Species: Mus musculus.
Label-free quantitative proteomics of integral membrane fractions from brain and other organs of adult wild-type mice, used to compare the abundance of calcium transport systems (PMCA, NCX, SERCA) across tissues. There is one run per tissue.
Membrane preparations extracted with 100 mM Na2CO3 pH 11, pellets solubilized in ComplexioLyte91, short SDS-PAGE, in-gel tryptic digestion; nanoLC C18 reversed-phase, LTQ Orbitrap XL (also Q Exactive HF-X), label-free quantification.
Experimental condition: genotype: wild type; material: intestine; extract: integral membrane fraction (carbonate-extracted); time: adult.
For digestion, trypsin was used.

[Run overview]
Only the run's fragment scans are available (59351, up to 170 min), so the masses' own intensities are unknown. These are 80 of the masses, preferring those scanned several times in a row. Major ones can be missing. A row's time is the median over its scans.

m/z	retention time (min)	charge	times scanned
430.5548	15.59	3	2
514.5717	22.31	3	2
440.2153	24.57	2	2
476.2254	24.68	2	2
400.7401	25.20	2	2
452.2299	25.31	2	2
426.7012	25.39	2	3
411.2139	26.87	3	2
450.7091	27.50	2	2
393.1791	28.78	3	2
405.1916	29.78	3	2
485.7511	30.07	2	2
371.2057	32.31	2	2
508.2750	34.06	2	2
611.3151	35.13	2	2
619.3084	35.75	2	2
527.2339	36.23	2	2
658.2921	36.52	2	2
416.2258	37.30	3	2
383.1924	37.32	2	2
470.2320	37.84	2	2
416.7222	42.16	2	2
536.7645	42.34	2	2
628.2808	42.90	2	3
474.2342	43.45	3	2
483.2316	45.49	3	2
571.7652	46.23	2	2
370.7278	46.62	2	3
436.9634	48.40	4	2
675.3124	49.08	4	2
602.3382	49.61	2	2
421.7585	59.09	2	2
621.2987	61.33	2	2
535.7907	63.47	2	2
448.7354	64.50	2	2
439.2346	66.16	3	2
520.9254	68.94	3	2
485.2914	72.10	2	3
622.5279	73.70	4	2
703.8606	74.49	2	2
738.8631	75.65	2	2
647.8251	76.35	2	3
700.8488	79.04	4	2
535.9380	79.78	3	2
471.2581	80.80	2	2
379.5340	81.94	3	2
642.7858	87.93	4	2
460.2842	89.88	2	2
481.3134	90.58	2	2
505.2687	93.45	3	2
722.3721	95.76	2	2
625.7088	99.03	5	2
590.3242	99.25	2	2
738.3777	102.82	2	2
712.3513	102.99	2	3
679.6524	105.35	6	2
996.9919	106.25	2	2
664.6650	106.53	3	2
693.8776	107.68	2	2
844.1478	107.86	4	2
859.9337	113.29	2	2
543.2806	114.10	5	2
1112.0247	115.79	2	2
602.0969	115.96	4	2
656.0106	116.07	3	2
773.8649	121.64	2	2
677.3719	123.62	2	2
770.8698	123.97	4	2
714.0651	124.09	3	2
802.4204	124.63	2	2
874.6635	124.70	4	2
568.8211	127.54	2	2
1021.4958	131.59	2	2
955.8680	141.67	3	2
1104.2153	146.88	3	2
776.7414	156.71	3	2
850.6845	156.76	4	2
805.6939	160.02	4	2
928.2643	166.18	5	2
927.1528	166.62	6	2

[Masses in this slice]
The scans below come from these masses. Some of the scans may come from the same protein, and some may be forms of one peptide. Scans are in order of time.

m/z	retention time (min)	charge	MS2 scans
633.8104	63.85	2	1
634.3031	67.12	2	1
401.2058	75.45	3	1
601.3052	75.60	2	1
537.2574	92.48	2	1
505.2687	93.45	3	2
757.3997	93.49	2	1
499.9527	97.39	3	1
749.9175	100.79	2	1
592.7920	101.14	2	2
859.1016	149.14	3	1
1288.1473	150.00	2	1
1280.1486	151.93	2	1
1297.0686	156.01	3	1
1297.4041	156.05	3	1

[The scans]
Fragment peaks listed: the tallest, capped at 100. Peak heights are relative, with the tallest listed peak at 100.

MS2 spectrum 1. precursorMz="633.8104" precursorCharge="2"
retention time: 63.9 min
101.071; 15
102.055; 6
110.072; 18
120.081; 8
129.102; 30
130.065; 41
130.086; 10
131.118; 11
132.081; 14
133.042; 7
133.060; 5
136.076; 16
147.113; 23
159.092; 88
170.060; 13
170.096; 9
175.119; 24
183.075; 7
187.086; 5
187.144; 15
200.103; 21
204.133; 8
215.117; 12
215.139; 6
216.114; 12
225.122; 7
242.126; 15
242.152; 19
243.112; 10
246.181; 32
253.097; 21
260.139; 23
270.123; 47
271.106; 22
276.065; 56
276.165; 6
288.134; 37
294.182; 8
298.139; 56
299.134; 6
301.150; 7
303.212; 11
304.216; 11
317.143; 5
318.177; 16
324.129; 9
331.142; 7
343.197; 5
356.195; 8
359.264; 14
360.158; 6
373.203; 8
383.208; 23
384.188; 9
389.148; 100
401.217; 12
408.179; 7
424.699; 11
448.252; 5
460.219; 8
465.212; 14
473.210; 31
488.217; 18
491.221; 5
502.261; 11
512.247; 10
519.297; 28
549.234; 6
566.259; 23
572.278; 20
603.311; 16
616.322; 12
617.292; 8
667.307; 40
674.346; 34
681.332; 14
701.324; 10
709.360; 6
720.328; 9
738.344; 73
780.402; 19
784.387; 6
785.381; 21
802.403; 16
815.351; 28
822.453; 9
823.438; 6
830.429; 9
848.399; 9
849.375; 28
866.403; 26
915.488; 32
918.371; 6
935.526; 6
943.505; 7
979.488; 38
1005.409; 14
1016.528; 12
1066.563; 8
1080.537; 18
Best hit: WTLQATTM[Oxidation]NGK
Confidence in the match: 0.99
Protein: Solute carrier family 15 member 1 (Slc15a1, Q9JIP7)
Fragment assignments:
- 147.113: y1 +K
- 204.133: y2 +G
- 318.177: y3 +N
- 465.212: y4 +M[Oxidation]
- 566.259: y5 +T
- 667.307: y6 +T
- 738.344: y7 +A
- 866.403: y8 +Q
- 979.488: y9 +L
- 1080.537: y10 +T
- 288.134: b2 +WT
- 401.217: b3 +L
- 802.403: b7
- 129.102: y1-H2O
- 130.086: y1-NH3
- 301.150: y3-NH3
- 502.261: y5-CH4SO
- 549.234: y5-NH3
- 603.311: y6-CH4SO
- 674.346: y7-CH4SO
- 720.328: y7-H2O
- 848.399: y8-H2O
- 849.375: y8-NH3
- 424.699: y8-H2O++
- 915.488: y9-CH4SO
- 270.123: b2-H2O
- 383.208: b3-H2O
- 512.247: b4-NH3
- 785.381: b7-NH3
- 260.139: a2
- 343.197: int(TLQ)
- 101.071: imm. Q
- 159.092: imm. W

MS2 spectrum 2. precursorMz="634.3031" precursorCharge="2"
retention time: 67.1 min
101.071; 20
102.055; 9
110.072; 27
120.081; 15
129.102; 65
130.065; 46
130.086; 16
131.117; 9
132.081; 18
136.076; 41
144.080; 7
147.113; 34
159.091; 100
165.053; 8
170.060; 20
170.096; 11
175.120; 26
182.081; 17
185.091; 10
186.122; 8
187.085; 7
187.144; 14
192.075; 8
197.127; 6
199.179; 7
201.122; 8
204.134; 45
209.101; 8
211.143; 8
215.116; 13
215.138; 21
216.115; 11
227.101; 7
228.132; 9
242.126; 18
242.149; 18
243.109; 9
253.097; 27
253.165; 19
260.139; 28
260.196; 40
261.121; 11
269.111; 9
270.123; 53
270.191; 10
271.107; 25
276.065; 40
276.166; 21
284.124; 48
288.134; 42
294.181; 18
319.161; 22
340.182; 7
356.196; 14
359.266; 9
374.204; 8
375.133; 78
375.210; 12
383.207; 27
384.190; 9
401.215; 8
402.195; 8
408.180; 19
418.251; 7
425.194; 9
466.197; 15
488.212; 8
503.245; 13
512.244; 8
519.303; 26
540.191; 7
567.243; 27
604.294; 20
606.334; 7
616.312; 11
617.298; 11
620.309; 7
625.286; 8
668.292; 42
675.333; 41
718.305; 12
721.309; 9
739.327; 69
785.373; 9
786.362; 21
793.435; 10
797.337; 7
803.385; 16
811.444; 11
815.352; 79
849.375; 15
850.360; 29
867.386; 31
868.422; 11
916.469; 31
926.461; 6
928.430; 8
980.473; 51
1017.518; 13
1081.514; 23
Against scan 1, the neutral mass is about 0.99 Da heavier. Shared peaks include that scan's b2, b3, y1 and y2. Shifted by that mass: that scan's y3 to 319.161, y4 to 466.197, y5 to 567.243, y6 to 668.292, y7 to 739.327.
Best hit: WTLQATTM[Oxidation]N[Deamidated]GK
Confidence in the match: 0.99
Protein: Solute carrier family 15 member 1 (Slc15a1, Q9JIP7)
Fragment assignments:
- 147.113: y1 +K
- 204.134: y2 +G
- 319.161: y3 +N[Deamidated]
- 466.197: y4 +M[Oxidation]
- 567.243: y5 +T
- 284.124: y5++
- 668.292: y6 +T
- 739.327: y7 +A
- 867.386: y8 +Q
- 980.473: y9 +L
- 1081.514: y10 +T
- 288.134: b2 +WT
- 401.215: b3 +L
- 129.102: y1-H2O
- 130.086: y1-NH3
- 186.122: y2-H2O
- 402.195: y4-CH4SO
- 503.245: y5-CH4SO
- 604.294: y6-CH4SO
- 675.333: y7-CH4SO
- 803.385: y8-CH4SO
- 849.375: y8-H2O
- 850.360: y8-NH3
- 425.194: y8-H2O++
- 916.469: y9-CH4SO
- 1017.518: y10-CH4SO
- 270.123: b2-H2O
- 383.207: b3-H2O
- 512.244: b4-NH3
- 260.139: a2
- 101.071: imm. Q
- 159.091: imm. W

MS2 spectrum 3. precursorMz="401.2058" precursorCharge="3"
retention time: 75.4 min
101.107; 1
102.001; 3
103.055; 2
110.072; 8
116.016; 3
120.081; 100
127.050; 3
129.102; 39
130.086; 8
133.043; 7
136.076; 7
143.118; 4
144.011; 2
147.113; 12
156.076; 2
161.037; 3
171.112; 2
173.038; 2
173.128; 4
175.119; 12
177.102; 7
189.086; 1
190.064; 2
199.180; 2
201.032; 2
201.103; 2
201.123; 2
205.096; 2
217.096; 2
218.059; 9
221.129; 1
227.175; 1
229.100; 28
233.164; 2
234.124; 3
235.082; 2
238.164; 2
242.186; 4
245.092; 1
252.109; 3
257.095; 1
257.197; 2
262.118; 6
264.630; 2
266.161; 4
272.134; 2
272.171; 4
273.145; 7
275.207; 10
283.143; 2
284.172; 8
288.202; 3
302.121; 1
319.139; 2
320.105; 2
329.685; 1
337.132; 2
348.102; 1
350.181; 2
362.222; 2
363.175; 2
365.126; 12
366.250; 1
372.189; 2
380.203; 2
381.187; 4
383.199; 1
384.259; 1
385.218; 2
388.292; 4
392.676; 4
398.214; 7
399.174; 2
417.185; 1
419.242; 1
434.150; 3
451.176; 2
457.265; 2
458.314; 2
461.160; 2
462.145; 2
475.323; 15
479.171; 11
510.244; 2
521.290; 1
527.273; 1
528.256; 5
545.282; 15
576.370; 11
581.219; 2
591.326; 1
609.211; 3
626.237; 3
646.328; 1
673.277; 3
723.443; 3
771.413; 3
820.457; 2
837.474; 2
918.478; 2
Best hit: C[Carbamidomethyl]GFNFTSLKK
Confidence in the match: 0.99
Protein: Solute carrier family 15 member 1 (Slc15a1, Q9JIP7)
Fragment assignments:
- 147.113: y1 +K
- 275.207: y2 +K
- 388.292: y3 +L
- 475.323: y4 +S
- 238.164: y4++
- 576.370: y5 +T
- 723.443: y6 +F
- 362.222: y6++
- 837.474: y7 +N
- 419.242: y7++
- 521.290: y9++ +GF
- 218.059: b2 +C[Carbamidomethyl]G
- 365.126: b3 +F
- 479.171: b4 +N
- 626.237: b5 +F
- 528.256: b9++
- 129.102: y1-H2O
- 130.086: y1-NH3
- 257.197: y2-H2O
- 820.457: y7-NH3
- 461.160: b4-H2O
- 462.145: b4-NH3
- 609.211: b5-NH3
- 133.043: a1
- 190.064: a2
- 337.132: a3
- 451.176: a4
- 173.128: int(SL-CO)
- 177.102: int(GF-CO)
- 189.086: int(TS)
- 201.123: int(SL)
- 205.096: int(GF)
- 234.124: int(FN-CO)
- 242.186: int(LK)
- 262.118: int(FN)
- 319.139: int(GFN)
- 101.107: imm. K
- 120.081: imm. F

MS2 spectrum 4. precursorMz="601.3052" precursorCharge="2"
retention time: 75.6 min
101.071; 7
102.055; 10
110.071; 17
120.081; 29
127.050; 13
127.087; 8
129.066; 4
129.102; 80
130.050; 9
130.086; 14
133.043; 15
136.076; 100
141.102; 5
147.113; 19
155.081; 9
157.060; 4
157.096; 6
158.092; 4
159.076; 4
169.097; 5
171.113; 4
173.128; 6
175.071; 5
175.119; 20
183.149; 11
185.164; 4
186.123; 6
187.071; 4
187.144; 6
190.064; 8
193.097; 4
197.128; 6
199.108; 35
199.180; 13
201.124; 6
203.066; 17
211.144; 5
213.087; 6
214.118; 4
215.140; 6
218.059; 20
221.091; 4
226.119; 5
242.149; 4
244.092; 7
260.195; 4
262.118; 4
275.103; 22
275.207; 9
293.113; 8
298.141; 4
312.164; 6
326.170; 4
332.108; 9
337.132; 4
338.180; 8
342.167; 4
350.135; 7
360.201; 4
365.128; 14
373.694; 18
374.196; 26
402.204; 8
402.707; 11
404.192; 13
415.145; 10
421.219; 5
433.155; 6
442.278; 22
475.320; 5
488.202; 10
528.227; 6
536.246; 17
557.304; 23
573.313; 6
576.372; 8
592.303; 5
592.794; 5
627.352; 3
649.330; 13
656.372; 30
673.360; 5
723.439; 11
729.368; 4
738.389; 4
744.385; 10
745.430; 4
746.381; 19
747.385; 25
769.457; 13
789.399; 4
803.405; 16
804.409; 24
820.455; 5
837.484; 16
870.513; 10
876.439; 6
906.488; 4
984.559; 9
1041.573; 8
Same neutral mass as scan 3, at another charge and at about the same time. Shared peaks include that scan's b2, b3, y1, y2, y4, y5, y6 and y7.
Best hit: C[Carbamidomethyl]GFNFTSLKK
Confidence in the match: 0.99
Protein: Solute carrier family 15 member 1 (Slc15a1, Q9JIP7)
Fragment assignments:
- 147.113: y1 +K
- 275.207: y2 +K
- 475.320: y4 +SL
- 576.372: y5 +T
- 723.439: y6 +F
- 837.484: y7 +N
- 984.559: y8 +F
- 1041.573: y9 +G
- 218.059: b2 +C[Carbamidomethyl]G
- 365.128: b3 +F
- 129.102: y1-H2O
- 130.086: y1-NH3
- 820.455: y7-NH3
- 133.043: a1
- 190.064: a2
- 337.132: a3
- 592.303: precursor-H2O++
- 592.794: precursor-NH3++
- 120.081: imm. F

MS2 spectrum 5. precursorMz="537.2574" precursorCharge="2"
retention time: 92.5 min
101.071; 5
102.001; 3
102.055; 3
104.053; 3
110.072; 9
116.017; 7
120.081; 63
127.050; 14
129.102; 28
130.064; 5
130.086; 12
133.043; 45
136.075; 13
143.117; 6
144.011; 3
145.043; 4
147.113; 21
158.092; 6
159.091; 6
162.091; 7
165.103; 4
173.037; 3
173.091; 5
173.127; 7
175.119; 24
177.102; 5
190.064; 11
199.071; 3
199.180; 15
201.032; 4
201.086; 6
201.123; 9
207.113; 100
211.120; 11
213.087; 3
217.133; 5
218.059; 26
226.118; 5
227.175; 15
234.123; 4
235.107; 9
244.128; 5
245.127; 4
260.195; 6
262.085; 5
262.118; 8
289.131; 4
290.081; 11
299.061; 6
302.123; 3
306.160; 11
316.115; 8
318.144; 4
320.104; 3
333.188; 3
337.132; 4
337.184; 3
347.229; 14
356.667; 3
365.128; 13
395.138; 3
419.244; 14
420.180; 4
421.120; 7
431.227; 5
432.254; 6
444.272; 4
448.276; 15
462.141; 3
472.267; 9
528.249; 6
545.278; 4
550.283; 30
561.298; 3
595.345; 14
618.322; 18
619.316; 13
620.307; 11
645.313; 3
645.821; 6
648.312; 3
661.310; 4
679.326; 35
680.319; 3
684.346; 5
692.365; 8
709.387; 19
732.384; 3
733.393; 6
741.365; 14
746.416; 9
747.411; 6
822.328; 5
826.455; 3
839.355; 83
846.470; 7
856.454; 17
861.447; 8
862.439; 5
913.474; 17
Relative to scan 3, the neutral mass is about 128.10 Da lighter. Recurring here: that scan's b2, b3 and y1. Shifted by that mass: that scan's y3 to 260.195 (y2 here), y4 to 347.229 (y3 here), y5 to 448.276 (y4 here), y6 to 595.345 (y5 here), y7 to 709.387 (y6 here).
Best hit: C[Carbamidomethyl]GFNFTSLK
Confidence in the match: 0.99
Protein: Solute carrier family 15 member 1 (Slc15a1, Q9JIP7)
Fragment assignments:
- 147.113: y1 +K
- 260.195: y2 +L
- 347.229: y3 +S
- 448.276: y4 +T
- 595.345: y5 +F
- 709.387: y6 +N
- 856.454: y7 +F
- 913.474: y8 +G
- 218.059: b2 +C[Carbamidomethyl]G
- 365.128: b3 +F
- 129.102: y1-H2O
- 130.086: y1-NH3
- 692.365: y6-NH3
- 462.141: b4-NH3
- 133.043: a1
- 190.064: a2
- 337.132: a3
- 528.249: precursor-H2O++
- 120.081: imm. F
Probably co-isolated: ARPFPDGLAEDIDKGEVSAR (4+, m/z 536.52): y1 175.119, y3 333.188, y4 432.254, b4 472.267, y5 561.298, y6 618.322, b6 684.346, b7 741.365, y7 746.416, y8 861.447

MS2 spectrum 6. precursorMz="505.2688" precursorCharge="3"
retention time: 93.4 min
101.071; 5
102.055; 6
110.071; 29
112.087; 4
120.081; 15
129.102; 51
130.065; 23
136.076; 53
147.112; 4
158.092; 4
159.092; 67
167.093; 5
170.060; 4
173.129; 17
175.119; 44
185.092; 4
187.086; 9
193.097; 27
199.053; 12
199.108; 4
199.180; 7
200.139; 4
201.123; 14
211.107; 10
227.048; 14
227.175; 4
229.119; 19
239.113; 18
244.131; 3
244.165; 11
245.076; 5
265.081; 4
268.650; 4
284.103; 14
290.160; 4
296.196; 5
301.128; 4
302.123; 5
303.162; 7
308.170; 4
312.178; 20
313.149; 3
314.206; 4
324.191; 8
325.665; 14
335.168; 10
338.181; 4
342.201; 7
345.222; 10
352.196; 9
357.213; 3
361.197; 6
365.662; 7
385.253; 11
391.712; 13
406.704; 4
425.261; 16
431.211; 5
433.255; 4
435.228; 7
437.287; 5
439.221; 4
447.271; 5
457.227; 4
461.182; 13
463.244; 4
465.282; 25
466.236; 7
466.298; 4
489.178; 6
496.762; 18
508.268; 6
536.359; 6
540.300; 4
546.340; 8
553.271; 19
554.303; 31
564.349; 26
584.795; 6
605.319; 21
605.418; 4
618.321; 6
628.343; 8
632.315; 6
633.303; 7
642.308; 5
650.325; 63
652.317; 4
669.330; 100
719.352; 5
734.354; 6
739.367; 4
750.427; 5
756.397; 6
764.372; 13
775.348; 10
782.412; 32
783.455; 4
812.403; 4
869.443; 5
Best hit: HTLLVWNPSQYR
Confidence in the match: 0.99
Protein: Solute carrier family 15 member 1 (Slc15a1, Q9JIP7)
Fragment assignments:
- 175.119: y1 +R
- 338.181: y2 +Y
- 466.236: y3 +Q
- 553.271: y4 +S
- 650.325: y5 +P
- 325.665: y5++
- 764.372: y6 +N
- 239.113: b2 +HT
- 352.196: b3 +L
- 465.282: b4 +L
- 564.349: b5 +V
- 750.427: b6 +W
- 158.092: y1-NH3
- 632.315: y5-H2O
- 633.303: y5-NH3
- 447.271: b4-H2O
- 546.340: b5-H2O
- 437.287: a4
- 313.149: int(PSQ)
- 101.071: imm. Q
- 110.071: imm. H
- 112.087: imm. R-NH3
- 136.076: imm. Y
- 159.092: imm. W

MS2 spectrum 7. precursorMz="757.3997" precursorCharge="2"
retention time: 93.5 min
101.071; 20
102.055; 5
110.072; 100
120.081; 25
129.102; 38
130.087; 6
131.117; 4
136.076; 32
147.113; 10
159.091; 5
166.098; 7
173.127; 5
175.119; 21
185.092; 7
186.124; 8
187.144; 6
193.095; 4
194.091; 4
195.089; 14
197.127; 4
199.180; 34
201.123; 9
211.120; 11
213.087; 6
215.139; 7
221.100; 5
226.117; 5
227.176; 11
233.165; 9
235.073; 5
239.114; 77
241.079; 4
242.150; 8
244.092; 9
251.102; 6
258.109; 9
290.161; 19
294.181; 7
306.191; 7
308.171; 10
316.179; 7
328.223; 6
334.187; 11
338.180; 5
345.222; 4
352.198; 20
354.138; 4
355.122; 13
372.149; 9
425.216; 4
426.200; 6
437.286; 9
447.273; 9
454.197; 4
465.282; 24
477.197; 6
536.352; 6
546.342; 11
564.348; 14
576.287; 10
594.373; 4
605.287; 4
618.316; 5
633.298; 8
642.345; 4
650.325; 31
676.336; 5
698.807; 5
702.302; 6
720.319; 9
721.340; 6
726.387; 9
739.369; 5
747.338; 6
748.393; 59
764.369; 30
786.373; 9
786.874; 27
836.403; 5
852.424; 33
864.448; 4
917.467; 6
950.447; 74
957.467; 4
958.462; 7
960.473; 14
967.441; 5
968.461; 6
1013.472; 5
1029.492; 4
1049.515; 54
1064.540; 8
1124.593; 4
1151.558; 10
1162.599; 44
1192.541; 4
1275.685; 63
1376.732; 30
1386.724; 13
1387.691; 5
The same neutral mass as scan 6, at another charge and at about the same time. Shared peaks include scan 6's b2, b3, b4, b5, y1, y2, y5 and y6.
Best hit: HTLLVWNPSQYR
Confidence in the match: 0.99
Protein: Solute carrier family 15 member 1 (Slc15a1, Q9JIP7)
Fragment assignments:
- 175.119: y1 +R
- 338.180: y2 +Y
- 650.325: y5 +PSQ
- 764.369: y6 +N
- 950.447: y7 +W
- 1049.515: y8 +V
- 1162.599: y9 +L
- 1275.685: y10 +L
- 1376.732: y11 +T
- 239.114: b2 +HT
- 352.198: b3 +L
- 465.282: b4 +L
- 564.348: b5 +V
- 633.298: y5-NH3
- 747.338: y6-NH3
- 221.100: b2-H2O
- 334.187: b3-H2O
- 447.273: b4-H2O
- 546.342: b5-H2O
- 211.120: a2
- 437.286: a4
- 536.352: a5
- 748.393: precursor-H2O++
- 185.092: int(PS)
- 187.144: int(TL-CO)
- 197.127: int(TL-H2O)
- 199.180: int(LL-CO)
- 215.139: int(TL)
- 227.176: int(LL)
- 328.223: int(TLL)
- 101.071: imm. Q
- 110.072: imm. H
- 136.076: imm. Y
- 159.091: imm. W

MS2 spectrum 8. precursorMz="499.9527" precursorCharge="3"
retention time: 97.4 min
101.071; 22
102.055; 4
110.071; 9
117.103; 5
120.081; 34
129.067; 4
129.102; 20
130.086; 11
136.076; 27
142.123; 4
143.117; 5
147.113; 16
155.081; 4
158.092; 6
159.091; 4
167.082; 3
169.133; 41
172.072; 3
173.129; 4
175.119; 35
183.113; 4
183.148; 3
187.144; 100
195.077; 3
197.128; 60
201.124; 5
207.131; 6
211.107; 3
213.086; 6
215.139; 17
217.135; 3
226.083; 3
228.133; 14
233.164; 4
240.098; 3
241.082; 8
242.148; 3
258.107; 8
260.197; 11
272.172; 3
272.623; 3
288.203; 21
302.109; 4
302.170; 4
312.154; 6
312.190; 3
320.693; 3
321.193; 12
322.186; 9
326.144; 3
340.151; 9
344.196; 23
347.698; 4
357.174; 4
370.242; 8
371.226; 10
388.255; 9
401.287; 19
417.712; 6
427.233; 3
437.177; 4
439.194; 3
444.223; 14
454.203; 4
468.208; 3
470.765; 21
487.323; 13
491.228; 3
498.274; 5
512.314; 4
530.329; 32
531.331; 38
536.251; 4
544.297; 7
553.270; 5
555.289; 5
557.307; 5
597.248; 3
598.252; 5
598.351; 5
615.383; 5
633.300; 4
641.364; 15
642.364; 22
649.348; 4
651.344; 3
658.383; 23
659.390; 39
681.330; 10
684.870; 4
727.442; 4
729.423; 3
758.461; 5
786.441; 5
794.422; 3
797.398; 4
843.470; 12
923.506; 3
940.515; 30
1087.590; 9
Best hit: TLPVFPGGNQVQIK
Confidence in the match: 0.99
Protein: Solute carrier family 15 member 1 (Slc15a1, Q9JIP7)
Fragment assignments:
- 147.113: y1 +K
- 260.197: y2 +I
- 388.255: y3 +Q
- 487.323: y4 +V
- 615.383: y5 +Q
- 729.423: y6 +N
- 786.441: y7 +G
- 843.470: y8 +G
- 940.515: y9 +P
- 470.765: y9++
- 1087.590: y10 +F
- 544.297: y10++
- 642.364: y12++ +PV
- 215.139: b2 +TL
- 312.190: b3 +P
- 129.102: y1-H2O
- 130.086: y1-NH3
- 370.242: y3-H2O
- 371.226: y3-NH3
- 598.351: y5-NH3
- 197.128: b2-H2O
- 187.144: a2
- 326.144: int(PGGN)
- 344.196: int(PVF)
- 454.203: int(PGGNQ)
- 498.274: int(PVFPG)
- 553.270: int(PGGNQV)
- 555.289: int(PVFPGG)
- 101.071: imm. Q
- 120.081: imm. F

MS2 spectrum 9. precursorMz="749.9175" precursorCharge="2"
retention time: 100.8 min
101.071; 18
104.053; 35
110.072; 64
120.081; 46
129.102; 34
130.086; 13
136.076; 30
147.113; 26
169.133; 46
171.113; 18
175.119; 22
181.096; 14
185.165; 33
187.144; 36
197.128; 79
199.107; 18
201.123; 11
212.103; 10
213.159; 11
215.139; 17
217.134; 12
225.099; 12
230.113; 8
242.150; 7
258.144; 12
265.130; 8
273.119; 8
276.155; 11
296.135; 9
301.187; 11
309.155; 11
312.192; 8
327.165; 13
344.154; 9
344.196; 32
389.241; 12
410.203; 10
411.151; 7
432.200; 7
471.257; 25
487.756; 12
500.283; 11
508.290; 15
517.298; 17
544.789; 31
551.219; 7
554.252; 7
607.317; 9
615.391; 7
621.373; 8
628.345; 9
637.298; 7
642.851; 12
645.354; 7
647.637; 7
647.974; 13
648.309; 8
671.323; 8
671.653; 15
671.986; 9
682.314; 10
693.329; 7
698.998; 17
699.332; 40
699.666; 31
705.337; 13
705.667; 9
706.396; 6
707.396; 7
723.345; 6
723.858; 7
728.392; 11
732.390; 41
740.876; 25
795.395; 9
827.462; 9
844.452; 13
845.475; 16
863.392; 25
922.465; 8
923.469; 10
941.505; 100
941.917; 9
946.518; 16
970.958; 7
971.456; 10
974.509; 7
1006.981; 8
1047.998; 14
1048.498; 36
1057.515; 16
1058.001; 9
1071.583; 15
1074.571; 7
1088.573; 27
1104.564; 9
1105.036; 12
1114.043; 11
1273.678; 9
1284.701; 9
Relative to scan 8, this peptide measures about 0.98 Da heavier. Recurring here: scan 8's b2, b3 and y1. Moved by the same mass, divided by the ion's charge: scan 8's y3 to 389.241, y8 to 844.452, y9 to 941.505, y9++ to 471.257, y10 to 1088.573.
Best hit: TLPVFPGGNQVQ[Deamidated]IK
Confidence in the match: 0.70
Close rivals: TLPVFPGGN[Deamidated]QVQIK (prob. 0.20)
Protein: Solute carrier family 15 member 1 (Slc15a1, Q9JIP7)
Fragment assignments for the first candidate:
- 147.113: y1 +K
- 389.241: y3 +Q[Deamidated]I
- 844.452: y8
- 941.505: y9 +P
- 471.257: y9++
- 1088.573: y10 +F
- 544.789: y10++
- 1284.701: y12 +PV
- 642.851: y12++
- 215.139: b2 +TL
- 312.192: b3 +P
- 129.102: y1-H2O
- 130.086: y1-NH3
- 197.128: b2-H2O
- 187.144: a2
- 212.103: int(PGG)
- 344.196: int(PVF)
- 101.071: imm. Q
- 120.081: imm. F

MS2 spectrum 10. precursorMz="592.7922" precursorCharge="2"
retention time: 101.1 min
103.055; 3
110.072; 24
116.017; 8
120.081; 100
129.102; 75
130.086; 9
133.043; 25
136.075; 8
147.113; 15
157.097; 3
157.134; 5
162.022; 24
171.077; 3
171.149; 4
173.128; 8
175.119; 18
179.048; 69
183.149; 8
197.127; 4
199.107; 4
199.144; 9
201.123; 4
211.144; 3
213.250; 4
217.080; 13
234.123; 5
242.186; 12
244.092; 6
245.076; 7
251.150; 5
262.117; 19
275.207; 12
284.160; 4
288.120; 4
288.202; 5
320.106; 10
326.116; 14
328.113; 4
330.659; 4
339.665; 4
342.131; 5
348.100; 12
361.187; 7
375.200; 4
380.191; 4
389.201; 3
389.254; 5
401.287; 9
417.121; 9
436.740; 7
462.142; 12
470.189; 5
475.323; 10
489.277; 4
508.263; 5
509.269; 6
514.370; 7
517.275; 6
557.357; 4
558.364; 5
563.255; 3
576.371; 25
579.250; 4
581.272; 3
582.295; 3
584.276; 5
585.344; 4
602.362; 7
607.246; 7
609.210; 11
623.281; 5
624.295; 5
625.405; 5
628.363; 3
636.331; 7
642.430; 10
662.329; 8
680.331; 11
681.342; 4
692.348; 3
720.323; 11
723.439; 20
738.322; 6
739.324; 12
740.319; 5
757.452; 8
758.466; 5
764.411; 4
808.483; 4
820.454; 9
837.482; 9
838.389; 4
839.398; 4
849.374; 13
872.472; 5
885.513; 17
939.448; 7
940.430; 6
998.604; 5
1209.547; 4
Against scan 3, the neutral mass is about 17.03 Da lighter. Shared peaks include that scan's y1, y2, y4, y5, y6 and y7. Shifted by that mass: that scan's b3 to 348.100, b4 to 462.142, b5 to 609.210.
Best hit: C[Pyro-carbamidomethyl]GFNFTSLKK
Confidence in the match: 0.70
Close rivals: something unlisted (prob. 0.30)
Protein: Solute carrier family 15 member 1 (Slc15a1, Q9JIP7), if the peptide is right
Fragment assignments:
- 147.113: y1 +K
- 275.207: y2 +K
- 475.323: y4 +SL
- 576.371: y5 +T
- 723.439: y6 +F
- 837.482: y7 +N
- 348.100: b3 +C[Pyro-carbamidomethyl]GF
- 462.142: b4 +N
- 609.210: b5 +F
- 129.102: y1-H2O
- 130.086: y1-NH3
- 558.364: y5-H2O
- 820.454: y7-NH3
- 116.017: a1
- 320.106: a3
- 584.276: precursor-NH3++
- 120.081: imm. F

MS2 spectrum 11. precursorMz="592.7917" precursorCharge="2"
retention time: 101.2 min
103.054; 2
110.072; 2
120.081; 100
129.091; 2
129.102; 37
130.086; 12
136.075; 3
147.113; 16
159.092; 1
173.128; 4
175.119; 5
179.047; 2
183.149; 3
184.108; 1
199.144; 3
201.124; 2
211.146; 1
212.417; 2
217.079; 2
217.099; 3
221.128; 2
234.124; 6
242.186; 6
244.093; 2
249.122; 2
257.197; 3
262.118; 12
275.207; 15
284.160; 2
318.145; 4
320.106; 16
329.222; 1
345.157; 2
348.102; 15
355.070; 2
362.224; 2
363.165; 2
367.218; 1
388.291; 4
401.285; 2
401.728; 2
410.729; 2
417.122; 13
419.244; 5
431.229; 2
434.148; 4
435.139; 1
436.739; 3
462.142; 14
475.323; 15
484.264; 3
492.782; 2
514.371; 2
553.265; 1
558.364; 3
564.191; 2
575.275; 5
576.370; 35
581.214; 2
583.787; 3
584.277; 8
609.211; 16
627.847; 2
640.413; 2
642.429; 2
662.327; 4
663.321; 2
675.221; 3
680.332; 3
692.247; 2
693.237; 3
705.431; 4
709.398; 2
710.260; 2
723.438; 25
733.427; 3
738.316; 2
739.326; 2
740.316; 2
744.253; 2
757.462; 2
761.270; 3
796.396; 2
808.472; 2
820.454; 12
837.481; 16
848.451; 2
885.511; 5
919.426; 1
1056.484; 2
Against scan 3, the neutral mass is about 17.03 Da lighter. The peaks in common include scan 3's y2, y3, y4, y5, y6, y6++, y7 and y7++. Moved by the same mass: that scan's b3 to 348.102, b4 to 462.142, b5 to 609.211.
Best hit: C[Pyro-carbamidomethyl]GFNFTSLKK
Confidence in the match: 0.75
Close rivals: something unlisted (prob. 0.25)
Protein: Solute carrier family 15 member 1 (Slc15a1, Q9JIP7), if the peptide is right
Fragment assignments:
- 147.113: y1 +K
- 275.207: y2 +K
- 388.291: y3 +L
- 475.323: y4 +S
- 576.370: y5 +T
- 723.438: y6 +F
- 362.224: y6++
- 837.481: y7 +N
- 419.244: y7++
- 492.782: y8++ +F
- 348.102: b3 +C[Pyro-carbamidomethyl]GF
- 462.142: b4 +N
- 609.211: b5 +F
- 710.260: b6 +T
- 129.102: y1-H2O
- 130.086: y1-NH3
- 257.197: y2-H2O
- 558.364: y5-H2O
- 705.431: y6-H2O
- 820.454: y7-NH3
- 410.729: y7-NH3++
- 484.264: y8-NH3++
- 692.247: b6-H2O
- 693.237: b6-NH3
- 320.106: a3
- 434.148: a4
- 581.214: a5
- 583.787: precursor-H2O++
- 584.277: precursor-NH3++
- 173.128: int(SL-CO)
- 201.124: int(SL)
- 221.128: int(FT-CO)
- 234.124: int(FN-CO)
- 242.186: int(LK)
- 249.122: int(FT)
- 262.118: int(FN)
- 345.157: int(NFT-H2O)
- 363.165: int(NFT)
- 120.081: imm. F

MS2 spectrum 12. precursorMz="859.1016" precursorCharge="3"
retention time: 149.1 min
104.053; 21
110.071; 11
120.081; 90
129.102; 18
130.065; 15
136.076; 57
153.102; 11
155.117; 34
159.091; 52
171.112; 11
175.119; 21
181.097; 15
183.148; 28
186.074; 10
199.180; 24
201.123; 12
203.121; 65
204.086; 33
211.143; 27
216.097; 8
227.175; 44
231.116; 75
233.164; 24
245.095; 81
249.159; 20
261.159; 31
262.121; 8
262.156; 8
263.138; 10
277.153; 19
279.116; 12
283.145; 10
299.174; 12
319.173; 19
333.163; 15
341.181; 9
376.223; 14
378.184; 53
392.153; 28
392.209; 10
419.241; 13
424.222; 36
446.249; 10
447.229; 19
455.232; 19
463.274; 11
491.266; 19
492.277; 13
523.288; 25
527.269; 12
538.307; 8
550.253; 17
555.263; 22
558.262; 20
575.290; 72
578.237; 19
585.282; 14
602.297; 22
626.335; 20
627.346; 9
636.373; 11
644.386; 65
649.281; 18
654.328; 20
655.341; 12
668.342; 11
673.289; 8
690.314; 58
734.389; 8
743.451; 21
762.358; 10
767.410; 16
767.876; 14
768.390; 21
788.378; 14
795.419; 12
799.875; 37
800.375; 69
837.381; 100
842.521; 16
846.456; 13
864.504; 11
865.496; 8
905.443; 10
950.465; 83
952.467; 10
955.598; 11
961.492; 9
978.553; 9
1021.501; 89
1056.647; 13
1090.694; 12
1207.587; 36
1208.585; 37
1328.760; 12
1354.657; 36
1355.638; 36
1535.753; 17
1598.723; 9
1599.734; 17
Best hit: VMFLYIPLPM[Oxidation]FWALFDQQGSR
Confidence in the match: 0.99
Protein: Solute carrier family 15 member 1 (Slc15a1, Q9JIP7)
Fragment assignments:
- 175.119: y1 +R
- 262.156: y2 +S
- 319.173: y3 +G
- 447.229: y4 +Q
- 575.290: y5 +Q
- 690.314: y6 +D
- 837.381: y7 +F
- 950.465: y8 +L
- 1021.501: y9 +A
- 1207.587: y10 +W
- 1354.657: y11 +F
- 1598.723: y13 +PM[Oxidation]
- 799.875: y13++
- 961.492: y16++ +IPL
- 231.116: b2 +VM
- 378.184: b3 +F
- 491.266: b4 +L
- 654.328: b5 +Y
- 767.410: b6 +I
- 558.262: y5-NH3
- 673.289: y6-NH3
- 767.876: y13-CH4SO++
- 952.467: y16-H2O++
- 846.456: b7-H2O
- 203.121: a2
- 463.274: a4
- 626.335: a5
- 183.148: int(IP-CO)
- 211.143: int(IP)
- 233.164: int(FL-CO)
- 245.095: int(PM[Oxidation])
- 249.159: int(LY-CO)
- 261.159: int(FL)
- 277.153: int(LY)
- 279.116: int(MF)
- 424.222: int(FLY)
- 455.232: int(PLPM[Oxidation])
- 555.263: int(MFLY)
- 602.297: int(PLPM[Oxidation]F)
- 649.281: int(PM[Oxidation]FWA)
- 762.358: int(PM[Oxidation]FWAL)
- 788.378: int(PLPM[Oxidation]FW)
- 104.053: imm. M
- 120.081: imm. F
- 136.076: imm. Y
- 159.091: imm. W
- 800.375: y13++ 13C
- 1208.585: y10 13C
- 1599.734: y13 13C

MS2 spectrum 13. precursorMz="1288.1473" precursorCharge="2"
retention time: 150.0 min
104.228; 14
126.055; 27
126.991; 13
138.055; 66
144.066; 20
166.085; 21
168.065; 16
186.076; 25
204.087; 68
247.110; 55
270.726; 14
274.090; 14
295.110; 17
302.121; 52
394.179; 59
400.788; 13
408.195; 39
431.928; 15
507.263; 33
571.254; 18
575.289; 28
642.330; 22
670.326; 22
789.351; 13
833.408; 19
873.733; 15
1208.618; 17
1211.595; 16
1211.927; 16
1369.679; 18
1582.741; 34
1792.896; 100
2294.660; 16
Best hit: VM[Oxidation]FLYIPLPMFWALFDQQGSR
Confidence in the match: 0.90
Protein: Solute carrier family 15 member 1 (Slc15a1, Q9JIP7)
Fragment assignments:
- 575.289: y5
- 1582.741: y13
- 1792.896: y15 +PL
- 247.110: b2 +VM[Oxidation]
- 394.179: b3 +F
- 507.263: b4 +L
- 670.326: b5 +Y
- 642.330: a5
- 408.195: int(M[Oxidation]FL)

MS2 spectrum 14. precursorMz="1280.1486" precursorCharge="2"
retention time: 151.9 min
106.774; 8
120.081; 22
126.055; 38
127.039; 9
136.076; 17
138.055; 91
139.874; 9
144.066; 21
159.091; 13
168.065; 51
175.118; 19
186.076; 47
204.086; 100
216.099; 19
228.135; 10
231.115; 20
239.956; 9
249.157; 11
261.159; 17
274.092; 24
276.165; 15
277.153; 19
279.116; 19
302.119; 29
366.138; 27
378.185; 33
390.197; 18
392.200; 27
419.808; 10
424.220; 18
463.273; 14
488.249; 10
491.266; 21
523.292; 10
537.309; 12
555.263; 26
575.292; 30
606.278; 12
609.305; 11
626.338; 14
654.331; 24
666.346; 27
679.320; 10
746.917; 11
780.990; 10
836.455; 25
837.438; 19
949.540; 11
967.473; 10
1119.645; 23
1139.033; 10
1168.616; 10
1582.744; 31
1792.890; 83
Relative to scan 13, this peptide measures about 16.00 Da lighter. The peaks in common include that scan's y5, y13 and y15. Shifted by that mass: scan 13's b2 to 231.115, b3 to 378.185, b4 to 491.266, b5 to 654.331.
Best hit: VMFLYIPLPMFWALFDQQGSR
Confidence in the match: 0.90
Protein: Solute carrier family 15 member 1 (Slc15a1, Q9JIP7)
Fragment assignments:
- 175.118: y1 +R
- 575.292: y5
- 1582.744: y13
- 1792.890: y15 +PL
- 231.115: b2 +VM
- 378.185: b3 +F
- 491.266: b4 +L
- 654.331: b5 +Y
- 463.273: a4
- 626.338: a5
- 392.200: int(MFL)
- 424.220: int(FLY)
- 537.309: int(FLYI)
- 555.263: int(MFLY)
- 120.081: imm. F
- 136.076: imm. Y
- 159.091: imm. W

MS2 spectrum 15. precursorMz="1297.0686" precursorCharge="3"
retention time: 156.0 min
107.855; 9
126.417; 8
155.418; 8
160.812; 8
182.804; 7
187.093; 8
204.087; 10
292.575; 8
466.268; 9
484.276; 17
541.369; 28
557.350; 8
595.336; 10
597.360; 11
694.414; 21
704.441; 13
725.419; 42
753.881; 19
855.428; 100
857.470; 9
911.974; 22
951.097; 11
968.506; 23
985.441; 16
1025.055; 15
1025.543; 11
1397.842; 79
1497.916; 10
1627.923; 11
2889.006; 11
Best hit: IGAIEIQPDQMQTVNAILIVIMVPIVDAVVYPLIAK with an M+1 precursor
Confidence in the match: 0.60
Close rivals: something unlisted (prob. 0.40)
Protein: Solute carrier family 15 member 1 (Slc15a1, Q9JIP7), if the peptide is right
Fragment assignments:
- 541.369: y5
- 704.441: y6 +Y
- 1397.842: y13
- 484.276: b5
- 597.360: b6 +I
- 725.419: b7 +Q
- 466.268: b5-H2O

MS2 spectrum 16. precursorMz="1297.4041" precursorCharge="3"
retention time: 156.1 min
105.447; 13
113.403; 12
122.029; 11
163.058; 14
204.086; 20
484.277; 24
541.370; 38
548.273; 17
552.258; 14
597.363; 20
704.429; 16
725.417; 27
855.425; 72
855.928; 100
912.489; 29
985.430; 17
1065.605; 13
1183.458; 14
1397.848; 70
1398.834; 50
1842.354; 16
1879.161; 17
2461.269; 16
Best hit: IGAIEIQPDQMQTVNAILIVIMVPIVDAVVYPLIAK with an M+2 precursor
Confidence in the match: 0.55
Close rivals: something unlisted (prob. 0.45)
Protein: Solute carrier family 15 member 1 (Slc15a1, Q9JIP7), if the peptide is right
Fragment assignments:
- 541.370: y5
- 704.429: y6 +Y
- 1397.848: y13
- 484.277: b5
- 597.363: b6 +I
- 725.417: b7 +Q

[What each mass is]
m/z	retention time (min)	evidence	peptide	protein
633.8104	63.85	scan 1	WTLQATTM[Oxidation]NGK	Slc15a1
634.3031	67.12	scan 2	WTLQATTM[Oxidation]N[Deamidated]GK	Slc15a1
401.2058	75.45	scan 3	C[Carbamidomethyl]GFNFTSLKK	Slc15a1
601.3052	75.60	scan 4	C[Carbamidomethyl]GFNFTSLKK	Slc15a1
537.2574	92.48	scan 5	C[Carbamidomethyl]GFNFTSLK	Slc15a1
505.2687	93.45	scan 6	HTLLVWNPSQYR	Slc15a1
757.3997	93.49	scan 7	HTLLVWNPSQYR	Slc15a1
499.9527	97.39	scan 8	TLPVFPGGNQVQIK	Slc15a1
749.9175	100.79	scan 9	TLPVFPGGNQVQ[Deamidated]IK (site uncertain)	Slc15a1
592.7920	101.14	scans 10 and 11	C[Pyro-carbamidomethyl]GFNFTSLKK (uncertain)	Slc15a1, if the peptide is right
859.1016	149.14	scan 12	VMFLYIPLPM[Oxidation]FWALFDQQGSR	Slc15a1
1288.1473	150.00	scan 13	VM[Oxidation]FLYIPLPMFWALFDQQGSR	Slc15a1
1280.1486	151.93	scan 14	VMFLYIPLPMFWALFDQQGSR	Slc15a1
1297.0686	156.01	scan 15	IGAIEIQPDQMQTVNAILIVIMVPIVDAVVYPLIAK with an M+1 precursor (uncertain)	Slc15a1, if the peptide is right
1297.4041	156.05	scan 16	IGAIEIQPDQMQTVNAILIVIMVPIVDAVVYPLIAK with an M+2 precursor (uncertain)	Slc15a1, if the peptide is right

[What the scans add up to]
- Scans 1, 2, 3, 4, 5, 6, 7, 8, 9, 12, 13 and 14: 6 peptides of Solute carrier family 15 member 1 (Slc15a1, Q9JIP7). These scans cover residues 283-314, 351-360, 385-398 and 461-472 of its 709 residues. Scans 10, 11, 15 and 16 may belong here too.